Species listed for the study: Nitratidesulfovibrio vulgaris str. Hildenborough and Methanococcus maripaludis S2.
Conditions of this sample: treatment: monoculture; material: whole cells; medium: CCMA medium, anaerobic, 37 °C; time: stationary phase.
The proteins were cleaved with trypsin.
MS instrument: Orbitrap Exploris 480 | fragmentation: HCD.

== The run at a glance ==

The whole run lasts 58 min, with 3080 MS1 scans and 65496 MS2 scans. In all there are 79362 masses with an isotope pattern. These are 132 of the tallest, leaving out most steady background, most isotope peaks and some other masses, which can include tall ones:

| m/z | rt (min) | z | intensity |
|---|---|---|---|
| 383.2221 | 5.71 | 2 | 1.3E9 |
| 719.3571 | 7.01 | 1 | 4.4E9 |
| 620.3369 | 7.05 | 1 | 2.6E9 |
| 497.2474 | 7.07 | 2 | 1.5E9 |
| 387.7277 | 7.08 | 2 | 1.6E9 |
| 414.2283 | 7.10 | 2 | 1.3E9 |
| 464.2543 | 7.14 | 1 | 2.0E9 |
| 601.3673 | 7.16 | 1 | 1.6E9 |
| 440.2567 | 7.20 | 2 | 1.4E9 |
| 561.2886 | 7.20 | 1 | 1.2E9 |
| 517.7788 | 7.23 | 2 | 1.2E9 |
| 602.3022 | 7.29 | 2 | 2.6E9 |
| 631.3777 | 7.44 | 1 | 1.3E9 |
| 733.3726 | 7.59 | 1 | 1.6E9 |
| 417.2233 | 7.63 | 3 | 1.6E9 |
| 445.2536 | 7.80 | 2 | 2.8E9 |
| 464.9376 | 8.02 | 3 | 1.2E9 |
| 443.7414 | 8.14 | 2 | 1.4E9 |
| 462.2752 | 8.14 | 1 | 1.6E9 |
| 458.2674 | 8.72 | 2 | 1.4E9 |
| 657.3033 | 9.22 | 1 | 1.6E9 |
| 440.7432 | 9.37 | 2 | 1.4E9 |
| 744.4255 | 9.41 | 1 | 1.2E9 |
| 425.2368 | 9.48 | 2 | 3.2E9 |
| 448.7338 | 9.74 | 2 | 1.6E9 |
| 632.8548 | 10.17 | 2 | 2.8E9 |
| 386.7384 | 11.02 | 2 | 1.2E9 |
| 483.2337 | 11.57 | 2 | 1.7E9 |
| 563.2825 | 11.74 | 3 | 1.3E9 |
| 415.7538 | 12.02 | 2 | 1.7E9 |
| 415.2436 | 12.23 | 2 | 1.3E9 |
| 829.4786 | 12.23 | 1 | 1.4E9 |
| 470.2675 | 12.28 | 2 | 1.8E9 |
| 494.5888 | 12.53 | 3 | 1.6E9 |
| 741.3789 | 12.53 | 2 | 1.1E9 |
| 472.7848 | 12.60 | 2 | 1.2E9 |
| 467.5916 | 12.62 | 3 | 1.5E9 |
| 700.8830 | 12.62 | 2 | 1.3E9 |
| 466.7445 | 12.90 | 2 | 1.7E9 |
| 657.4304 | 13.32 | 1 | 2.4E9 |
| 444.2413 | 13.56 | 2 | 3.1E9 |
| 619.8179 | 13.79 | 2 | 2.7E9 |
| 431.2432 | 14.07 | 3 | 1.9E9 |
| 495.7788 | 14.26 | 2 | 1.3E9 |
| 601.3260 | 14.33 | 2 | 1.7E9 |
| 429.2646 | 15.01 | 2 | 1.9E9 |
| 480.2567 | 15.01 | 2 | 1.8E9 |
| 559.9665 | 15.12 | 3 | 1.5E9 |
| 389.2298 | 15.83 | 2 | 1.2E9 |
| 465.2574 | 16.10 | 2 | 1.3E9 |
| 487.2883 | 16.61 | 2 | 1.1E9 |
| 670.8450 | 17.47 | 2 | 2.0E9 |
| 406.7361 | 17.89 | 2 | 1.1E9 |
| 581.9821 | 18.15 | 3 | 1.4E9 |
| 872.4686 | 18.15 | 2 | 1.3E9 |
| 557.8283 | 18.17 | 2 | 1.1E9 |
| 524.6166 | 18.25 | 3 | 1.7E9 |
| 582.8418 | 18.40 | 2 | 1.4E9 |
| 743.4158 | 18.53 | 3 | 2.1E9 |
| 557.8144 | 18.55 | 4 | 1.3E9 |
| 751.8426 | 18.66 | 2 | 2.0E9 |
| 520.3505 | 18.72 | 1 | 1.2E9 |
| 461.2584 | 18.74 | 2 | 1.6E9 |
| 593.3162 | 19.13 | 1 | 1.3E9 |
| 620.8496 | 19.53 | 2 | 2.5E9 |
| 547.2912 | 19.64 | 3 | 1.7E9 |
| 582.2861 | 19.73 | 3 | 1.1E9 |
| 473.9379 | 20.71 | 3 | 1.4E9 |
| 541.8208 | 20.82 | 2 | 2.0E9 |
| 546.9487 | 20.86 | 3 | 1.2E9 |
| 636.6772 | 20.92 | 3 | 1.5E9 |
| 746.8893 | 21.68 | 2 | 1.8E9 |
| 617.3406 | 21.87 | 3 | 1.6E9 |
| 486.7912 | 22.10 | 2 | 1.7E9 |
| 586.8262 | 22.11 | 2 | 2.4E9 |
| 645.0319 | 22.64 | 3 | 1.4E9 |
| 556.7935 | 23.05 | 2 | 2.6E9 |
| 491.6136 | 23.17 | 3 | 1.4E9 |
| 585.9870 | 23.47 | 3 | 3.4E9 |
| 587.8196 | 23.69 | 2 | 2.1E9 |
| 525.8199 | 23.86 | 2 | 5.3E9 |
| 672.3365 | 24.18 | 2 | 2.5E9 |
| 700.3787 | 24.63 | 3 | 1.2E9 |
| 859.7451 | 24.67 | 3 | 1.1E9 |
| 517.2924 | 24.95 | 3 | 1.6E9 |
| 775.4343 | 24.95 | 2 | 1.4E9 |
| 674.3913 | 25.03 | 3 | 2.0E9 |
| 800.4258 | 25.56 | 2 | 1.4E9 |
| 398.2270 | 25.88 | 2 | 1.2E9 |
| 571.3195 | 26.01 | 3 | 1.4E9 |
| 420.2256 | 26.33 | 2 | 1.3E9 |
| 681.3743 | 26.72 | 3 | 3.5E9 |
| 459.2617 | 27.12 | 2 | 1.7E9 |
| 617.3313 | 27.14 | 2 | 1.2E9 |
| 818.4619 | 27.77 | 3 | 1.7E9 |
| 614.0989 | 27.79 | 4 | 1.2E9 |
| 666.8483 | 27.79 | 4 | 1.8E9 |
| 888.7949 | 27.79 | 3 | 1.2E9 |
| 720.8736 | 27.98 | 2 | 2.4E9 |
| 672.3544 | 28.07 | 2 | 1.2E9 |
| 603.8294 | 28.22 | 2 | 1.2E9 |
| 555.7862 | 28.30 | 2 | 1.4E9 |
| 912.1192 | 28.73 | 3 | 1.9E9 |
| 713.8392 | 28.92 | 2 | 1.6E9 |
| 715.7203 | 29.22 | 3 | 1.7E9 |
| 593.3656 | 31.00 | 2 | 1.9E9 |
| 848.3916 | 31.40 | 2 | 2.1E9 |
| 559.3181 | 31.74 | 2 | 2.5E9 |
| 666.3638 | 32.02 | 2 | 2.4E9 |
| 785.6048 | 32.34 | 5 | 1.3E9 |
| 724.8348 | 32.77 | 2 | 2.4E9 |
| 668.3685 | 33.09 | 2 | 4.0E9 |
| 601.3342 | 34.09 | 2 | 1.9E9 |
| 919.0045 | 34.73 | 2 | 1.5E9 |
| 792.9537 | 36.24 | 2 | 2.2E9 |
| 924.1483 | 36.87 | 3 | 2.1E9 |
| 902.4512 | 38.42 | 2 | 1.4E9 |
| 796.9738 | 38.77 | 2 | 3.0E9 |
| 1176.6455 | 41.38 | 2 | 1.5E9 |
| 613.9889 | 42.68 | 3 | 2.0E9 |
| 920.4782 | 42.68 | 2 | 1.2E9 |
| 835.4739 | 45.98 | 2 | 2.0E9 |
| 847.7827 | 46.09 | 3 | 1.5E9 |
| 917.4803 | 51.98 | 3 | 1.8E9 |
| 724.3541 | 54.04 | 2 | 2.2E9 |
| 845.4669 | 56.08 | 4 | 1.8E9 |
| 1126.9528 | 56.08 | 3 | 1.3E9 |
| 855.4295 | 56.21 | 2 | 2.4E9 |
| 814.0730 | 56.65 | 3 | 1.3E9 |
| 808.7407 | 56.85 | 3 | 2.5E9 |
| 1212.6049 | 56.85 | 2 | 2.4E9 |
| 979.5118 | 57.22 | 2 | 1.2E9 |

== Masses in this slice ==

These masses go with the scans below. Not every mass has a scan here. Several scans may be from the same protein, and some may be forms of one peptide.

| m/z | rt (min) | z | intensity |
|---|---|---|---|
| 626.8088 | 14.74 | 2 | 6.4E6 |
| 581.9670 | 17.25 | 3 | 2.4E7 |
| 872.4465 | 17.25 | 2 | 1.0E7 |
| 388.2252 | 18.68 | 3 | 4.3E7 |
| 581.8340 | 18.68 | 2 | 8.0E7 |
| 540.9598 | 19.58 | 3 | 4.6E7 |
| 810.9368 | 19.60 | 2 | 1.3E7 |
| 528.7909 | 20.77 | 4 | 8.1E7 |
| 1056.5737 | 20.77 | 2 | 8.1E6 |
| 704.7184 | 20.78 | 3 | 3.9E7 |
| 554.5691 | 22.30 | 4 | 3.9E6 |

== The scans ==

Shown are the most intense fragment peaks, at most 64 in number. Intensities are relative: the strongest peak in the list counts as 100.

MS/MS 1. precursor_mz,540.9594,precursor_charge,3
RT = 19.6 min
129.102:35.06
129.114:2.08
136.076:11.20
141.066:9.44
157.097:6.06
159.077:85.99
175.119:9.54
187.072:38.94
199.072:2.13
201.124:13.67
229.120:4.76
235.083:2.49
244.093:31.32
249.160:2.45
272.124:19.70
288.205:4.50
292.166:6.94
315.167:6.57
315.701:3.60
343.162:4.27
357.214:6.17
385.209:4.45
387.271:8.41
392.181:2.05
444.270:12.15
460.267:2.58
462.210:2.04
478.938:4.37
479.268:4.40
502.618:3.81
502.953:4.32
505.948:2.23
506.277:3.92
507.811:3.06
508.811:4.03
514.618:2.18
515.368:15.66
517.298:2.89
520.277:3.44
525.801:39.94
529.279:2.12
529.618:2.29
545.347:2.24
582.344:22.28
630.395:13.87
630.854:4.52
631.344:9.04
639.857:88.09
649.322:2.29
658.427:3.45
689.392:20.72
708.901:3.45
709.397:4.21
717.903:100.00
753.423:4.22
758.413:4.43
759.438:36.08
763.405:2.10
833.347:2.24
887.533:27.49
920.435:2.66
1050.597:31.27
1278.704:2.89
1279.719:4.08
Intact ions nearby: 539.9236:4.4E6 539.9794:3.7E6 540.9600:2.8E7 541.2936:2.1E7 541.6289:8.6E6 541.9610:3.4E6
Rank 1: DAGVDIYKEDKVIR
How sure: 99%
Peak assignments: 129.102 [int. GV-CO] | 129.114 [imm R] | 136.076 [imm Y] | 157.097 [int. GV] | 159.077 [a2] | 175.119 [y1] | 187.072 [b2] | 201.124 [int. DI-CO] | 229.120 [int. DI] | 244.093 [b3] | 272.124 [int. GVD] | 288.205 [y2] | 292.166 [int. YK] | 315.167 [a4] | 315.701 [y5^2+] | 343.162 [b4] | 385.209 [int. GVDI] | 387.271 [y3] | 392.181 [int. DIY] | 444.270 [y7^2+] | 478.938 [y12^3+] | 479.268 [y12^3+ M+1] | 502.618 [y13^3+] | 502.953 [y13^3+ M+1] | 515.368 [y4] | 520.277 [int. DIYK] | 525.801 [y8^2+] | 582.344 [y9^2+] | 630.395 [y5] | 630.854 [y10-H2O^2+] | 631.344 [y10-NH3^2+] | 639.857 [y10^2+] | 689.392 [y11^2+] | 708.901 [y12-H2O^2+] | 709.397 [y12-H2O^2+ M+1] | 717.903 [y12^2+] | 753.423 [y13^2+] | 759.438 [y6] | 887.533 [y7] | 1050.597 [y8] | 1278.704 [y10]

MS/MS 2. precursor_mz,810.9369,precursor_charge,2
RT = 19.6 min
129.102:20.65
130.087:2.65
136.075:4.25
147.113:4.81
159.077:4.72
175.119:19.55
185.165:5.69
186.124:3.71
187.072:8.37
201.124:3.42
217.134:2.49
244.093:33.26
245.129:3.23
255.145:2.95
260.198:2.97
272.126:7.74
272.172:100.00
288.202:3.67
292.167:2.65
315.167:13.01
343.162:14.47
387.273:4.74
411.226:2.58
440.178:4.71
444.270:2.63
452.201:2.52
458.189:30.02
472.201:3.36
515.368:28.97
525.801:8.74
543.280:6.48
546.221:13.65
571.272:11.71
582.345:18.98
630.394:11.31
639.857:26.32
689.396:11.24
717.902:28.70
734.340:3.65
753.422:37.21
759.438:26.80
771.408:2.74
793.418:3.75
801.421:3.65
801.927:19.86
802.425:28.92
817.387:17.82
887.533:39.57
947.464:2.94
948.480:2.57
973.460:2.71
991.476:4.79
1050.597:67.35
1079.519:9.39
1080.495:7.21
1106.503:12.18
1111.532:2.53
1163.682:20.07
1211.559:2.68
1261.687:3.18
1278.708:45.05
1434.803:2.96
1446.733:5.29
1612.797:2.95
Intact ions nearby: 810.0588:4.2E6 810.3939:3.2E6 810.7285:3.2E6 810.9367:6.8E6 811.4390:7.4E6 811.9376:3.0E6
Same neutral mass as scan 1, at another charge and at about the same time. The peaks in common include scan 1's y8, y8^2+, y9^2+, y10, y10^2+, y11^2+, y12^2+ and y13^2+.
Rank 1: DAGVDIYKEDKVIR
How sure: 99%
Peak assignments: 136.075 [imm Y] | 159.077 [a2] | 175.119 [y1] | 187.072 [b2] | 244.093 [b3] | 272.126 [int. GVD] | 288.202 [y2] | 292.167 [int. YK] | 315.167 [a4] | 343.162 [b4] | 387.273 [y3] | 440.178 [b5-H2O] | 444.270 [y7^2+] | 458.189 [b5] | 515.368 [y4] | 525.801 [y8^2+] | 543.280 [a6] | 571.272 [b6] | 582.345 [y9^2+] | 630.394 [y5] | 639.857 [y10^2+] | 689.396 [y11^2+] | 717.902 [y12^2+] | 734.340 [b7] | 753.422 [y13^2+] | 759.438 [y6] | 801.927 [prec-H2O^2+] | 802.425 [prec-NH3^2+] | 887.533 [y7] | 973.460 [b9-H2O] | 991.476 [b9] | 1050.597 [y8] | 1106.503 [b10] | 1163.682 [y9] | 1261.687 [y10-NH3] | 1278.708 [y10] | 1434.803 [y12]

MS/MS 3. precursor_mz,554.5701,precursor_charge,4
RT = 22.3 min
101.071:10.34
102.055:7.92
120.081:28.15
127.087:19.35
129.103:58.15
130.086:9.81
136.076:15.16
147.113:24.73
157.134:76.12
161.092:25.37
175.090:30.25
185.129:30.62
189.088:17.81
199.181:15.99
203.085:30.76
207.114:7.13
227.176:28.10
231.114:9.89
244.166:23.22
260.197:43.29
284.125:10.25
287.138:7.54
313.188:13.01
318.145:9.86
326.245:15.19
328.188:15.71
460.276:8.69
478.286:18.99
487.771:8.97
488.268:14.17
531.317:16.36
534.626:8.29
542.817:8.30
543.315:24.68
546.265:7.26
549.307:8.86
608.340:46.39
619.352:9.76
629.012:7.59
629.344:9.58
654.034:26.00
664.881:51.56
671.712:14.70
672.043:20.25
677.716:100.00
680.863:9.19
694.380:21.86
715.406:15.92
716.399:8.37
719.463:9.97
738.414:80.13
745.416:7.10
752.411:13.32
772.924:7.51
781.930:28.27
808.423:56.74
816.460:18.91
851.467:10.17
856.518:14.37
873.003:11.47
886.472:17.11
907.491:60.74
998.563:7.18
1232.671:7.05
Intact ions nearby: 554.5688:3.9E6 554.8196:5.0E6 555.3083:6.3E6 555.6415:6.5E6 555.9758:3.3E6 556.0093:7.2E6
Rank 1: ALASQIKFERTDAIKPADLK
How sure: 99%
Peak assignments: 101.071 [imm Q] | 102.055 [imm E] | 120.081 [imm F] | 129.103 [y1-H2O] | 130.086 [y1-NH3] | 147.113 [y1] | 157.134 [a2] | 185.129 [b2] | 260.197 [y2] | 284.125 [int. PAD] | 543.315 [y5] | 654.034 [y17^3+] | 677.716 [y18^3+] | 680.863 [b12^2+] | 715.406 [y19^3+] | 752.411 [y13^2+] | 772.924 [b14^2+] | 816.460 [y14^2+] | 873.003 [y15^2+]
Looks chimeric with: AMVNYALEAK, charge 2, m/z 555.29; its peaks: 203.085 [b2] | 460.276 [y4] | 531.317 [y5] | 694.380 [y6] | 808.423 [y7] | 907.491 [y8]

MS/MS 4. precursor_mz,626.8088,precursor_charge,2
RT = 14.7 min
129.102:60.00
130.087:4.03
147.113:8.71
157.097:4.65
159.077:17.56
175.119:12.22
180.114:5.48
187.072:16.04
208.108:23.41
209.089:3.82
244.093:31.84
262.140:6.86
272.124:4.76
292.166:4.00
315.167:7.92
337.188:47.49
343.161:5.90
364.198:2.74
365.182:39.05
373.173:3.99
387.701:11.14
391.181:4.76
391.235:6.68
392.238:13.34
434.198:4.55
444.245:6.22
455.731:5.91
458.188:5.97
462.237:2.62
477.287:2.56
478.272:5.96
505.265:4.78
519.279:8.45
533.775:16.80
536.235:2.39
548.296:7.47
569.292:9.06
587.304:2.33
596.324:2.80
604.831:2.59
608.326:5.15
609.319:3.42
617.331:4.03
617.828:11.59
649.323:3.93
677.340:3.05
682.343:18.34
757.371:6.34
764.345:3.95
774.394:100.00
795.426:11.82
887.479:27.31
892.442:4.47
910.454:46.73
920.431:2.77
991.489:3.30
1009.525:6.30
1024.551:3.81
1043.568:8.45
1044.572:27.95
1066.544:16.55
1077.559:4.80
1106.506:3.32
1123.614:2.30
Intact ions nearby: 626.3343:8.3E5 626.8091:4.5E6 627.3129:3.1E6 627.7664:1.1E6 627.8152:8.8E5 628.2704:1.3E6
Relative to scan 1, this peptide measures about 368.25 Da lighter. Recurring here: that scan's b2, b3 and b4. Shifted by that mass: that scan's y4 to 147.113 (y1 here), y5 to 262.140 (y2 here), y6 to 391.181 (y3 here), y7 to 519.279 (y4 here), y8 to 682.343 (y5 here).
Rank 1: DAGVDIYKEDK
How sure: 99%
Peak assignments: 129.102 [y1-H2O] | 130.087 [y1-NH3] | 147.113 [y1] | 159.077 [a2] | 187.072 [b2] | 244.093 [b3] | 262.140 [y2] | 272.124 [int. GVD] | 315.167 [a4] | 343.161 [b4] | 373.173 [y3-H2O] | 391.181 [y3] | 455.731 [y7^2+] | 458.188 [b5] | 505.265 [y8^2+] | 519.279 [y4] | 533.775 [y9^2+] | 536.235 [int. YKED] | 569.292 [y10^2+] | 682.343 [y5] | 795.426 [y6] | 892.442 [y7-H2O] | 910.454 [y7] | 1009.525 [y8] | 1066.544 [y9] | 1106.506 [b10]

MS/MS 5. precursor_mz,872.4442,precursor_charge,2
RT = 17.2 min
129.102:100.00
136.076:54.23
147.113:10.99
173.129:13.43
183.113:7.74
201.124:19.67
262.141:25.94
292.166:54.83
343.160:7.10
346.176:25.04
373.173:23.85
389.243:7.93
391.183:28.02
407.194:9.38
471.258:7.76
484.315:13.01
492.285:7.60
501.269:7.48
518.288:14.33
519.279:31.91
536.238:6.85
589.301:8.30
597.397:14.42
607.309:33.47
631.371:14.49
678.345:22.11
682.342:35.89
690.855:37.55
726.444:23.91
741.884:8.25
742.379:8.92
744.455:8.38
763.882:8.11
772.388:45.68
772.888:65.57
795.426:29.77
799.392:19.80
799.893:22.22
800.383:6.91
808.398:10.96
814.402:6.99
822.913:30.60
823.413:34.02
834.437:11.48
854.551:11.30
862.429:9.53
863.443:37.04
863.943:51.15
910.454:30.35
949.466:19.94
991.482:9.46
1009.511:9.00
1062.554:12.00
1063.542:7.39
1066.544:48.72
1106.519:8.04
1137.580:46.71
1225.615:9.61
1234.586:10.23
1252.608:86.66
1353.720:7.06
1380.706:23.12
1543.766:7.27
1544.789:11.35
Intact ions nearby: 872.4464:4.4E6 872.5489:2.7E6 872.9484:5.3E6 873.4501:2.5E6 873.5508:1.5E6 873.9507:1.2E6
Against scan 4, this peptide measures about 491.27 Da heavier. Shared peaks include scan 4's y1, y2, y3, y4, y5, y6, y7 and y9. Shifted by that mass: scan 4's b2 to 678.345 (b6 here), b4 to 834.437 (b8 here), b5 to 949.466 (b9 here).
Rank 1: VTYKDAGVDIYKEDK
How sure: 99%
Peak assignments: 129.102 [y1-H2O] | 136.076 [imm Y] | 147.113 [y1] | 173.129 [a2] | 183.113 [b2-H2O] | 201.124 [b2] | 262.141 [y2] | 292.166 [int. YK] | 343.160 [int. DAGV] | 346.176 [b3-H2O] | 373.173 [y3-H2O] | 391.183 [y3] | 407.194 [int. YKD] | 492.285 [b4] | 501.269 [y4-H2O] | 519.279 [y4] | 536.238 [int. YKED] | 589.301 [b5-H2O] | 607.309 [b5] | 678.345 [b6] | 682.342 [y5] | 690.855 [y12^2+] | 741.884 [b13^2+] | 742.379 [b13^2+ M+1] | 772.388 [y13^2+] | 772.888 [y13^2+ M+1] | 795.426 [y6] | 799.392 [b14^2+] | 799.893 [b14^2+ M+1] | 814.402 [y14-NH3^2+] | 822.913 [y14^2+] | 823.413 [y14^2+ M+1] | 834.437 [b8] | 863.443 [prec-H2O^2+] | 863.943 [prec-H2O^2+ M+1] | 910.454 [y7] | 949.466 [b9] | 1062.554 [b10] | 1066.544 [y9] | 1137.580 [y10] | 1225.615 [b11] | 1252.608 [y11] | 1353.720 [b12] | 1380.706 [y12] | 1543.766 [y13]

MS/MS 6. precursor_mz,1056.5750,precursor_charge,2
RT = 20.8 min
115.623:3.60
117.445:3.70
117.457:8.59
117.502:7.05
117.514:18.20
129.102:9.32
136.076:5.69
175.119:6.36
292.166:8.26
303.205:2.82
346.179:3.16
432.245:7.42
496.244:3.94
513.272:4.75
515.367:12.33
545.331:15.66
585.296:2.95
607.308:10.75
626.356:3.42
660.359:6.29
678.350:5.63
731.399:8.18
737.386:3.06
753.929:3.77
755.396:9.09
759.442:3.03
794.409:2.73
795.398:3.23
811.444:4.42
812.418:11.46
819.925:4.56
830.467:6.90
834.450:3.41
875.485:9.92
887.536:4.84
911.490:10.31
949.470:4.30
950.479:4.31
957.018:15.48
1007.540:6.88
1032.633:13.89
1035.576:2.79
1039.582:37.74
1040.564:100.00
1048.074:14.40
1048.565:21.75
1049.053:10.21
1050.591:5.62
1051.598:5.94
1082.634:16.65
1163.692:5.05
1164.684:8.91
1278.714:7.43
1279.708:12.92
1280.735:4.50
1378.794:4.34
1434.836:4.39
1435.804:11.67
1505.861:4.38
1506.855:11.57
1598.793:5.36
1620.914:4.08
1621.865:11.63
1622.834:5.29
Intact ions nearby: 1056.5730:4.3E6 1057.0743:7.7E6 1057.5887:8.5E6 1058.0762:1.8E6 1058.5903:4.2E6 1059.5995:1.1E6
Compared with scan 5, this peptide measures about 368.26 Da heavier. Recurring here: that scan's b5, b6, b8 and b9. Moved by the same mass: scan 5's y1 to 515.367 (y4 here), y3 to 759.442 (y6 here), y4 to 887.536 (y7 here), y5 to 1050.591 (y8 here), y6 to 1163.692 (y9 here).
Rank 1: VTYKDAGVDIYKEDKVIR
How sure: 99%
Peak assignments: 136.076 [imm Y] | 175.119 [y1] | 346.179 [b3-H2O] | 515.367 [y4] | 607.308 [b5] | 678.350 [b6] | 759.442 [y6] | 834.450 [b8] | 887.536 [y7] | 949.470 [b9] | 950.479 [b9 M+1] | 1048.074 [prec-NH3^2+] | 1050.591 [y8] | 1051.598 [y8 M+1] | 1163.692 [y9] | 1278.714 [y10] | 1505.861 [y13]

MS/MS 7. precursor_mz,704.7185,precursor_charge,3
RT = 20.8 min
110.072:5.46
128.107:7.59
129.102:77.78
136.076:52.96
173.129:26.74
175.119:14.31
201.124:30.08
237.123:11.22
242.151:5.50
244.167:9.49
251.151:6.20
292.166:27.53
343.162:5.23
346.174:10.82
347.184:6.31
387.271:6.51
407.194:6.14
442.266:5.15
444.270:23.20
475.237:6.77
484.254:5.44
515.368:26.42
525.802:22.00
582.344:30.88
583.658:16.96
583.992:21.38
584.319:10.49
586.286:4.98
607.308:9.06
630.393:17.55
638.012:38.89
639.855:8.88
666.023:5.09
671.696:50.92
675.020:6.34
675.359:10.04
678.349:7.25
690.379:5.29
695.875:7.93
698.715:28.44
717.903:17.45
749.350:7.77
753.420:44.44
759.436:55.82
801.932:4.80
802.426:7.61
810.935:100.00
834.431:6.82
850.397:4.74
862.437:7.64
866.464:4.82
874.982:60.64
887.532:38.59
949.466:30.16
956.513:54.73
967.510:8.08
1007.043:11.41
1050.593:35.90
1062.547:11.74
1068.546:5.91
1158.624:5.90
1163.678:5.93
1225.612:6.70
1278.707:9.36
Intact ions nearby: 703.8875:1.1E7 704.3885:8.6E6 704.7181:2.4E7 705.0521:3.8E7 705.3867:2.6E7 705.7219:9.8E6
Same neutral mass as scan 6, in a different charge state and at about the same time. Shared peaks include scan 6's b9, y1, y4, y6, y7, y8, y9 and y10.
Rank 1: VTYKDAGVDIYKEDKVIR
How sure: 99%
Peak assignments: 136.076 [imm Y] | 173.129 [a2] | 175.119 [y1] | 201.124 [b2] | 292.166 [int. YK] | 343.162 [int. DAGV] | 346.174 [b3-H2O] | 387.271 [y3] | 407.194 [int. YKD] | 444.270 [y7^2+] | 475.237 [b9^2+] | 515.368 [y4] | 525.802 [y8^2+] | 582.344 [y9^2+] | 583.658 [y15^3+] | 583.992 [y15^3+ M+1] | 607.308 [b5] | 630.393 [y5] | 638.012 [y16^3+] | 639.855 [y10^2+] | 671.696 [y17^3+] | 678.349 [b6] | 698.715 [prec-H2O^3+] | 717.903 [y12^2+] | 753.420 [y13^2+] | 759.436 [y6] | 801.932 [y14-H2O^2+] | 802.426 [y14-NH3^2+] | 810.935 [y14^2+] | 834.431 [b8] | 866.464 [y15-NH3^2+] | 874.982 [y15^2+] | 887.532 [y7] | 949.466 [b9] | 956.513 [y16^2+] | 1007.043 [y17^2+] | 1050.593 [y8] | 1062.547 [b10] | 1163.678 [y9] | 1225.612 [b11] | 1278.707 [y10]

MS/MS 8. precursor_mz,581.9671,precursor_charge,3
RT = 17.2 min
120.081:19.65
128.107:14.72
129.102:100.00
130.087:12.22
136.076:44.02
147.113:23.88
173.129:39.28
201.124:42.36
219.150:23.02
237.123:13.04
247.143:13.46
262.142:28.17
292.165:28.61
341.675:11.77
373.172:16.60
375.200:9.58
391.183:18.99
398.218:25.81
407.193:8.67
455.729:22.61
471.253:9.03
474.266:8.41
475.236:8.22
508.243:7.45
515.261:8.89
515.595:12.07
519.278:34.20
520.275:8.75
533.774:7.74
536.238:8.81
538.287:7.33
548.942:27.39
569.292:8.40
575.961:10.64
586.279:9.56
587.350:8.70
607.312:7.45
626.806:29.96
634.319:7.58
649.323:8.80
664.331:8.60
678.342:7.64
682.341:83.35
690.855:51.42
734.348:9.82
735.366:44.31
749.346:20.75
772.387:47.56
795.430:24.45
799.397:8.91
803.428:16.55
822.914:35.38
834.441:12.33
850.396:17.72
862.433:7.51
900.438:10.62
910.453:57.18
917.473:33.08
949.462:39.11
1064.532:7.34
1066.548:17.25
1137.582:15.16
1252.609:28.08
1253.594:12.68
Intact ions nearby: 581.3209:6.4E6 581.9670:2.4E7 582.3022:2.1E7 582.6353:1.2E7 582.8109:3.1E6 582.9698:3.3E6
The same neutral mass as scan 5, at another charge and at about the same time. Recurring here: scan 5's y6, y7, y9, y10, y11, y12^2+, y13^2+ and y14^2+.
Rank 1: VTYKDAGVDIYKEDK
How sure: 99%
Peak assignments: 129.102 [y1-H2O] | 130.087 [y1-NH3] | 136.076 [imm Y] | 147.113 [y1] | 173.129 [a2] | 201.124 [b2] | 262.142 [y2] | 292.165 [int. YK] | 341.675 [y5^2+] | 373.172 [y3-H2O] | 391.183 [y3] | 398.218 [y6^2+] | 407.193 [int. YKD] | 455.729 [y7^2+] | 474.266 [b4-H2O] | 475.236 [b9^2+] | 508.243 [int. TYKD] | 515.261 [y13^3+] | 515.595 [y13^3+ M+1] | 519.278 [y4] | 520.275 [int. DIYK] | 533.774 [y9^2+] | 536.238 [int. YKED] | 548.942 [y14^3+] | 569.292 [y10^2+] | 575.961 [prec-H2O^3+] | 607.312 [b5] | 626.806 [y11^2+] | 664.331 [y5-H2O] | 678.342 [b6] | 682.341 [y5] | 690.855 [y12^2+] | 735.366 [b7] | 772.387 [y13^2+] | 795.430 [y6] | 799.397 [b14^2+] | 822.914 [y14^2+] | 834.441 [b8] | 910.453 [y7] | 949.462 [b9] | 1066.548 [y9] | 1137.582 [y10] | 1252.609 [y11]
Looks chimeric with: VFNSEIVNNK, charge 2, m/z 582.31; its peaks: 247.143 [b2] | 375.200 [y3] | 587.350 [y5] | 803.428 [y7] | 917.473 [y8]

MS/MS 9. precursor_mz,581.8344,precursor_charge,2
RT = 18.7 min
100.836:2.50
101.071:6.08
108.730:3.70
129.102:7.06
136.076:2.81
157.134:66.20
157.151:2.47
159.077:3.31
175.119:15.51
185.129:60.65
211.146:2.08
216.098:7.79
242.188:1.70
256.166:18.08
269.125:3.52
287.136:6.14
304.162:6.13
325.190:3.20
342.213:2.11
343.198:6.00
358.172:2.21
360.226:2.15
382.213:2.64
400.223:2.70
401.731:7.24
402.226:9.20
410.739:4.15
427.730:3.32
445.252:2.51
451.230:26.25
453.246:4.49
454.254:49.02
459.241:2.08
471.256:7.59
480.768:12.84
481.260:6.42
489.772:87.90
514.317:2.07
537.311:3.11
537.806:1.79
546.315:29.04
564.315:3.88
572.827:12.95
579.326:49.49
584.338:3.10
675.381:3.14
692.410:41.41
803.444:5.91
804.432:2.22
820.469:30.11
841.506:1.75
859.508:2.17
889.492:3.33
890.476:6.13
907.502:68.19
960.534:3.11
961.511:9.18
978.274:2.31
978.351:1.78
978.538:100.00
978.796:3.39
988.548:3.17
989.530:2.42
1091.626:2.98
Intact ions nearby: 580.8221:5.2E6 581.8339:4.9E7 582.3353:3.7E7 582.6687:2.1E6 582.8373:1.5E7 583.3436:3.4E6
Rank 1: ALASQIKFER
How sure: 99%
Peak assignments: 101.071 [imm Q] | 157.134 [a2] | 159.077 [int. AS] | 175.119 [y1] | 185.129 [b2] | 216.098 [int. SQ] | 242.188 [int. IK] | 256.166 [b3] | 287.136 [y2-NH3] | 304.162 [y2] | 325.190 [b4-H2O] | 343.198 [b4] | 400.223 [int. LASQ] | 401.731 [y6-H2O^2+] | 402.226 [y6-NH3^2+] | 410.739 [y6^2+] | 445.252 [y7-H2O^2+] | 451.230 [y3] | 453.246 [b5-H2O] | 454.254 [y7^2+] | 471.256 [b5] | 480.768 [y8-H2O^2+] | 481.260 [y8-NH3^2+] | 489.772 [y8^2+] | 537.311 [y9-H2O^2+] | 537.806 [y9-NH3^2+] | 546.315 [y9^2+] | 572.827 [prec-H2O^2+] | 579.326 [y4] | 584.338 [b6] | 675.381 [y5-NH3] | 692.410 [y5] | 803.444 [y6-NH3] | 820.469 [y6] | 859.508 [b8] | 889.492 [y7-H2O] | 890.476 [y7-NH3] | 907.502 [y7] | 960.534 [y8-H2O] | 961.511 [y8-NH3] | 978.538 [y8] | 988.548 [b9] | 1091.626 [y9]

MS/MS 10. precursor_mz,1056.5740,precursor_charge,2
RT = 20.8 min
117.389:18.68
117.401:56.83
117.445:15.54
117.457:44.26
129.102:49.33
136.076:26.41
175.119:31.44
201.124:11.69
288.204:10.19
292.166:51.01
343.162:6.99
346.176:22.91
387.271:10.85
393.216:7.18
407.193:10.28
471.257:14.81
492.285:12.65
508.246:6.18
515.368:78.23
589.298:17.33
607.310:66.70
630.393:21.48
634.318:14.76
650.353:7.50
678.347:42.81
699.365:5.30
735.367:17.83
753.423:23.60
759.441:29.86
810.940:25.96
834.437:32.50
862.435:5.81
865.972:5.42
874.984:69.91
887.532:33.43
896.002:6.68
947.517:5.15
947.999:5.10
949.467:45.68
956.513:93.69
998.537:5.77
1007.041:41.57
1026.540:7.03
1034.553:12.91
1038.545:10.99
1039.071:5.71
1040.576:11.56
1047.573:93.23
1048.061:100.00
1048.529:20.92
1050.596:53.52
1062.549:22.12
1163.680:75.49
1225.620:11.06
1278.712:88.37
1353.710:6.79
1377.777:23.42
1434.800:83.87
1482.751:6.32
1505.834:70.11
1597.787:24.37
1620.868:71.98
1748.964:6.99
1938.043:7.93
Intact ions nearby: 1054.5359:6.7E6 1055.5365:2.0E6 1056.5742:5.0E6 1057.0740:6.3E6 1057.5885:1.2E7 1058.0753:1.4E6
Same neutral mass as scan 7, at another charge and at about the same time. Recurring here: scan 7's y8, y9, y10, y13^2+, y14^2+, y15^2+, y16^2+ and y17^2+.
Rank 1: VTYKDAGVDIYKEDKVIR
How sure: 99%
Peak assignments: 136.076 [imm Y] | 175.119 [y1] | 201.124 [b2] | 288.204 [y2] | 292.166 [int. YK] | 343.162 [int. DAGV] | 346.176 [b3-H2O] | 387.271 [y3] | 393.216 [int. TYK] | 407.193 [int. YKD] | 492.285 [b4] | 515.368 [y4] | 589.298 [b5-H2O] | 607.310 [b5] | 630.393 [y5] | 650.353 [a6] | 678.347 [b6] | 735.367 [b7] | 753.423 [y13^2+] | 759.441 [y6] | 810.940 [y14^2+] | 834.437 [b8] | 865.972 [y15-H2O^2+] | 874.984 [y15^2+] | 887.532 [y7] | 947.517 [y16-H2O^2+] | 947.999 [y16-NH3^2+] | 949.467 [b9] | 956.513 [y16^2+] | 998.537 [y17-NH3^2+] | 1007.041 [y17^2+] | 1034.553 [a10] | 1047.573 [prec-H2O^2+] | 1048.061 [prec-NH3^2+] | 1050.596 [y8] | 1062.549 [b10] | 1163.680 [y9] | 1225.620 [b11] | 1278.712 [y10] | 1353.710 [b12] | 1377.777 [y11] | 1434.800 [y12] | 1482.751 [b13] | 1505.834 [y13] | 1597.787 [b14] | 1620.868 [y14] | 1748.964 [y15] | 1938.043 [b17]

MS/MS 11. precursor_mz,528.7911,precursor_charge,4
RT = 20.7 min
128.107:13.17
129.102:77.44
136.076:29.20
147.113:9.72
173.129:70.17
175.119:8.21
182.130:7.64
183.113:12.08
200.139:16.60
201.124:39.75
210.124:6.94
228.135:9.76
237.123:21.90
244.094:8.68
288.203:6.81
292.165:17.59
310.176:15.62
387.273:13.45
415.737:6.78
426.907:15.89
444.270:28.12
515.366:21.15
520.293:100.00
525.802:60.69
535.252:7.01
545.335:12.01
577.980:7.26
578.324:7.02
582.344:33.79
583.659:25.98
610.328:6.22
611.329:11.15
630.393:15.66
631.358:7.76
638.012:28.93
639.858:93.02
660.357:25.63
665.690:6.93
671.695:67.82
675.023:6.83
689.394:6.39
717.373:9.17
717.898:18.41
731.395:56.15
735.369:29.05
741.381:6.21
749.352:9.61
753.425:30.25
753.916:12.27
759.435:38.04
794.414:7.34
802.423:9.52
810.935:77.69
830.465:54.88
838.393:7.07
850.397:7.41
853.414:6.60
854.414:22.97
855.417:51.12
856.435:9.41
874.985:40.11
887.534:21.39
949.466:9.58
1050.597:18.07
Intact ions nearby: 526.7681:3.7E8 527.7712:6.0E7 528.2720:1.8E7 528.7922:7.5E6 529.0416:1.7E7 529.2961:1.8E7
The same neutral mass as scan 6, in a different charge state and at about the same time. The peaks in common include scan 6's b9, y1, y4, y6, y7 and y8.
Rank 1: VTYKDAGVDIYKEDKVIR
How sure: 99%
Peak assignments: 136.076 [imm Y] | 173.129 [a2] | 175.119 [y1] | 183.113 [b2-H2O] | 201.124 [b2] | 228.135 [int. AGV] | 244.094 [int. DAG] | 288.203 [y2] | 292.165 [int. YK] | 387.273 [y3] | 426.907 [y10^3+] | 444.270 [y7^2+] | 515.366 [y4] | 525.802 [y8^2+] | 582.344 [y9^2+] | 583.659 [y15^3+] | 630.393 [y5] | 638.012 [y16^3+] | 639.858 [y10^2+] | 671.695 [y17^3+] | 689.394 [y11^2+] | 717.898 [y12^2+] | 735.369 [b7] | 753.425 [y13^2+] | 759.435 [y6] | 802.423 [y14-NH3^2+] | 810.935 [y14^2+] | 874.985 [y15^2+] | 887.534 [y7] | 949.466 [b9] | 1050.597 [y8]

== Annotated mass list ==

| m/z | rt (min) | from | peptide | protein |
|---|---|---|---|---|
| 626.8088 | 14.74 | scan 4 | DAGVDIYKEDK | purM |
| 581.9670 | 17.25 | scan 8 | VTYKDAGVDIYKEDK | purM |
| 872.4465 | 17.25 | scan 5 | VTYKDAGVDIYKEDK | purM |
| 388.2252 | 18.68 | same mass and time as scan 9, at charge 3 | ALASQIKFER | purM |
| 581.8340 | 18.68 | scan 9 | ALASQIKFER | purM |
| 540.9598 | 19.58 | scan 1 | DAGVDIYKEDKVIR | purM |
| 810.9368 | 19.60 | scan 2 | DAGVDIYKEDKVIR | purM |
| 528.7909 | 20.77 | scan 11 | VTYKDAGVDIYKEDKVIR | purM |
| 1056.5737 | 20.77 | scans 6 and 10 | VTYKDAGVDIYKEDKVIR | purM |
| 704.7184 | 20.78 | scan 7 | VTYKDAGVDIYKEDKVIR | purM |
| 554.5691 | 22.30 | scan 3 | ALASQIKFERTDAIKPADLK | purM |

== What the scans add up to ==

- Scans 1, 2, 3, 4, 5, 6, 7, 8, 9, 10 and 11: 6 peptides of Phosphoribosylformylglycinamidine cyclo-ligase (purM, Q6LXU3). These scans cover residues 2-39 of its 349 residues.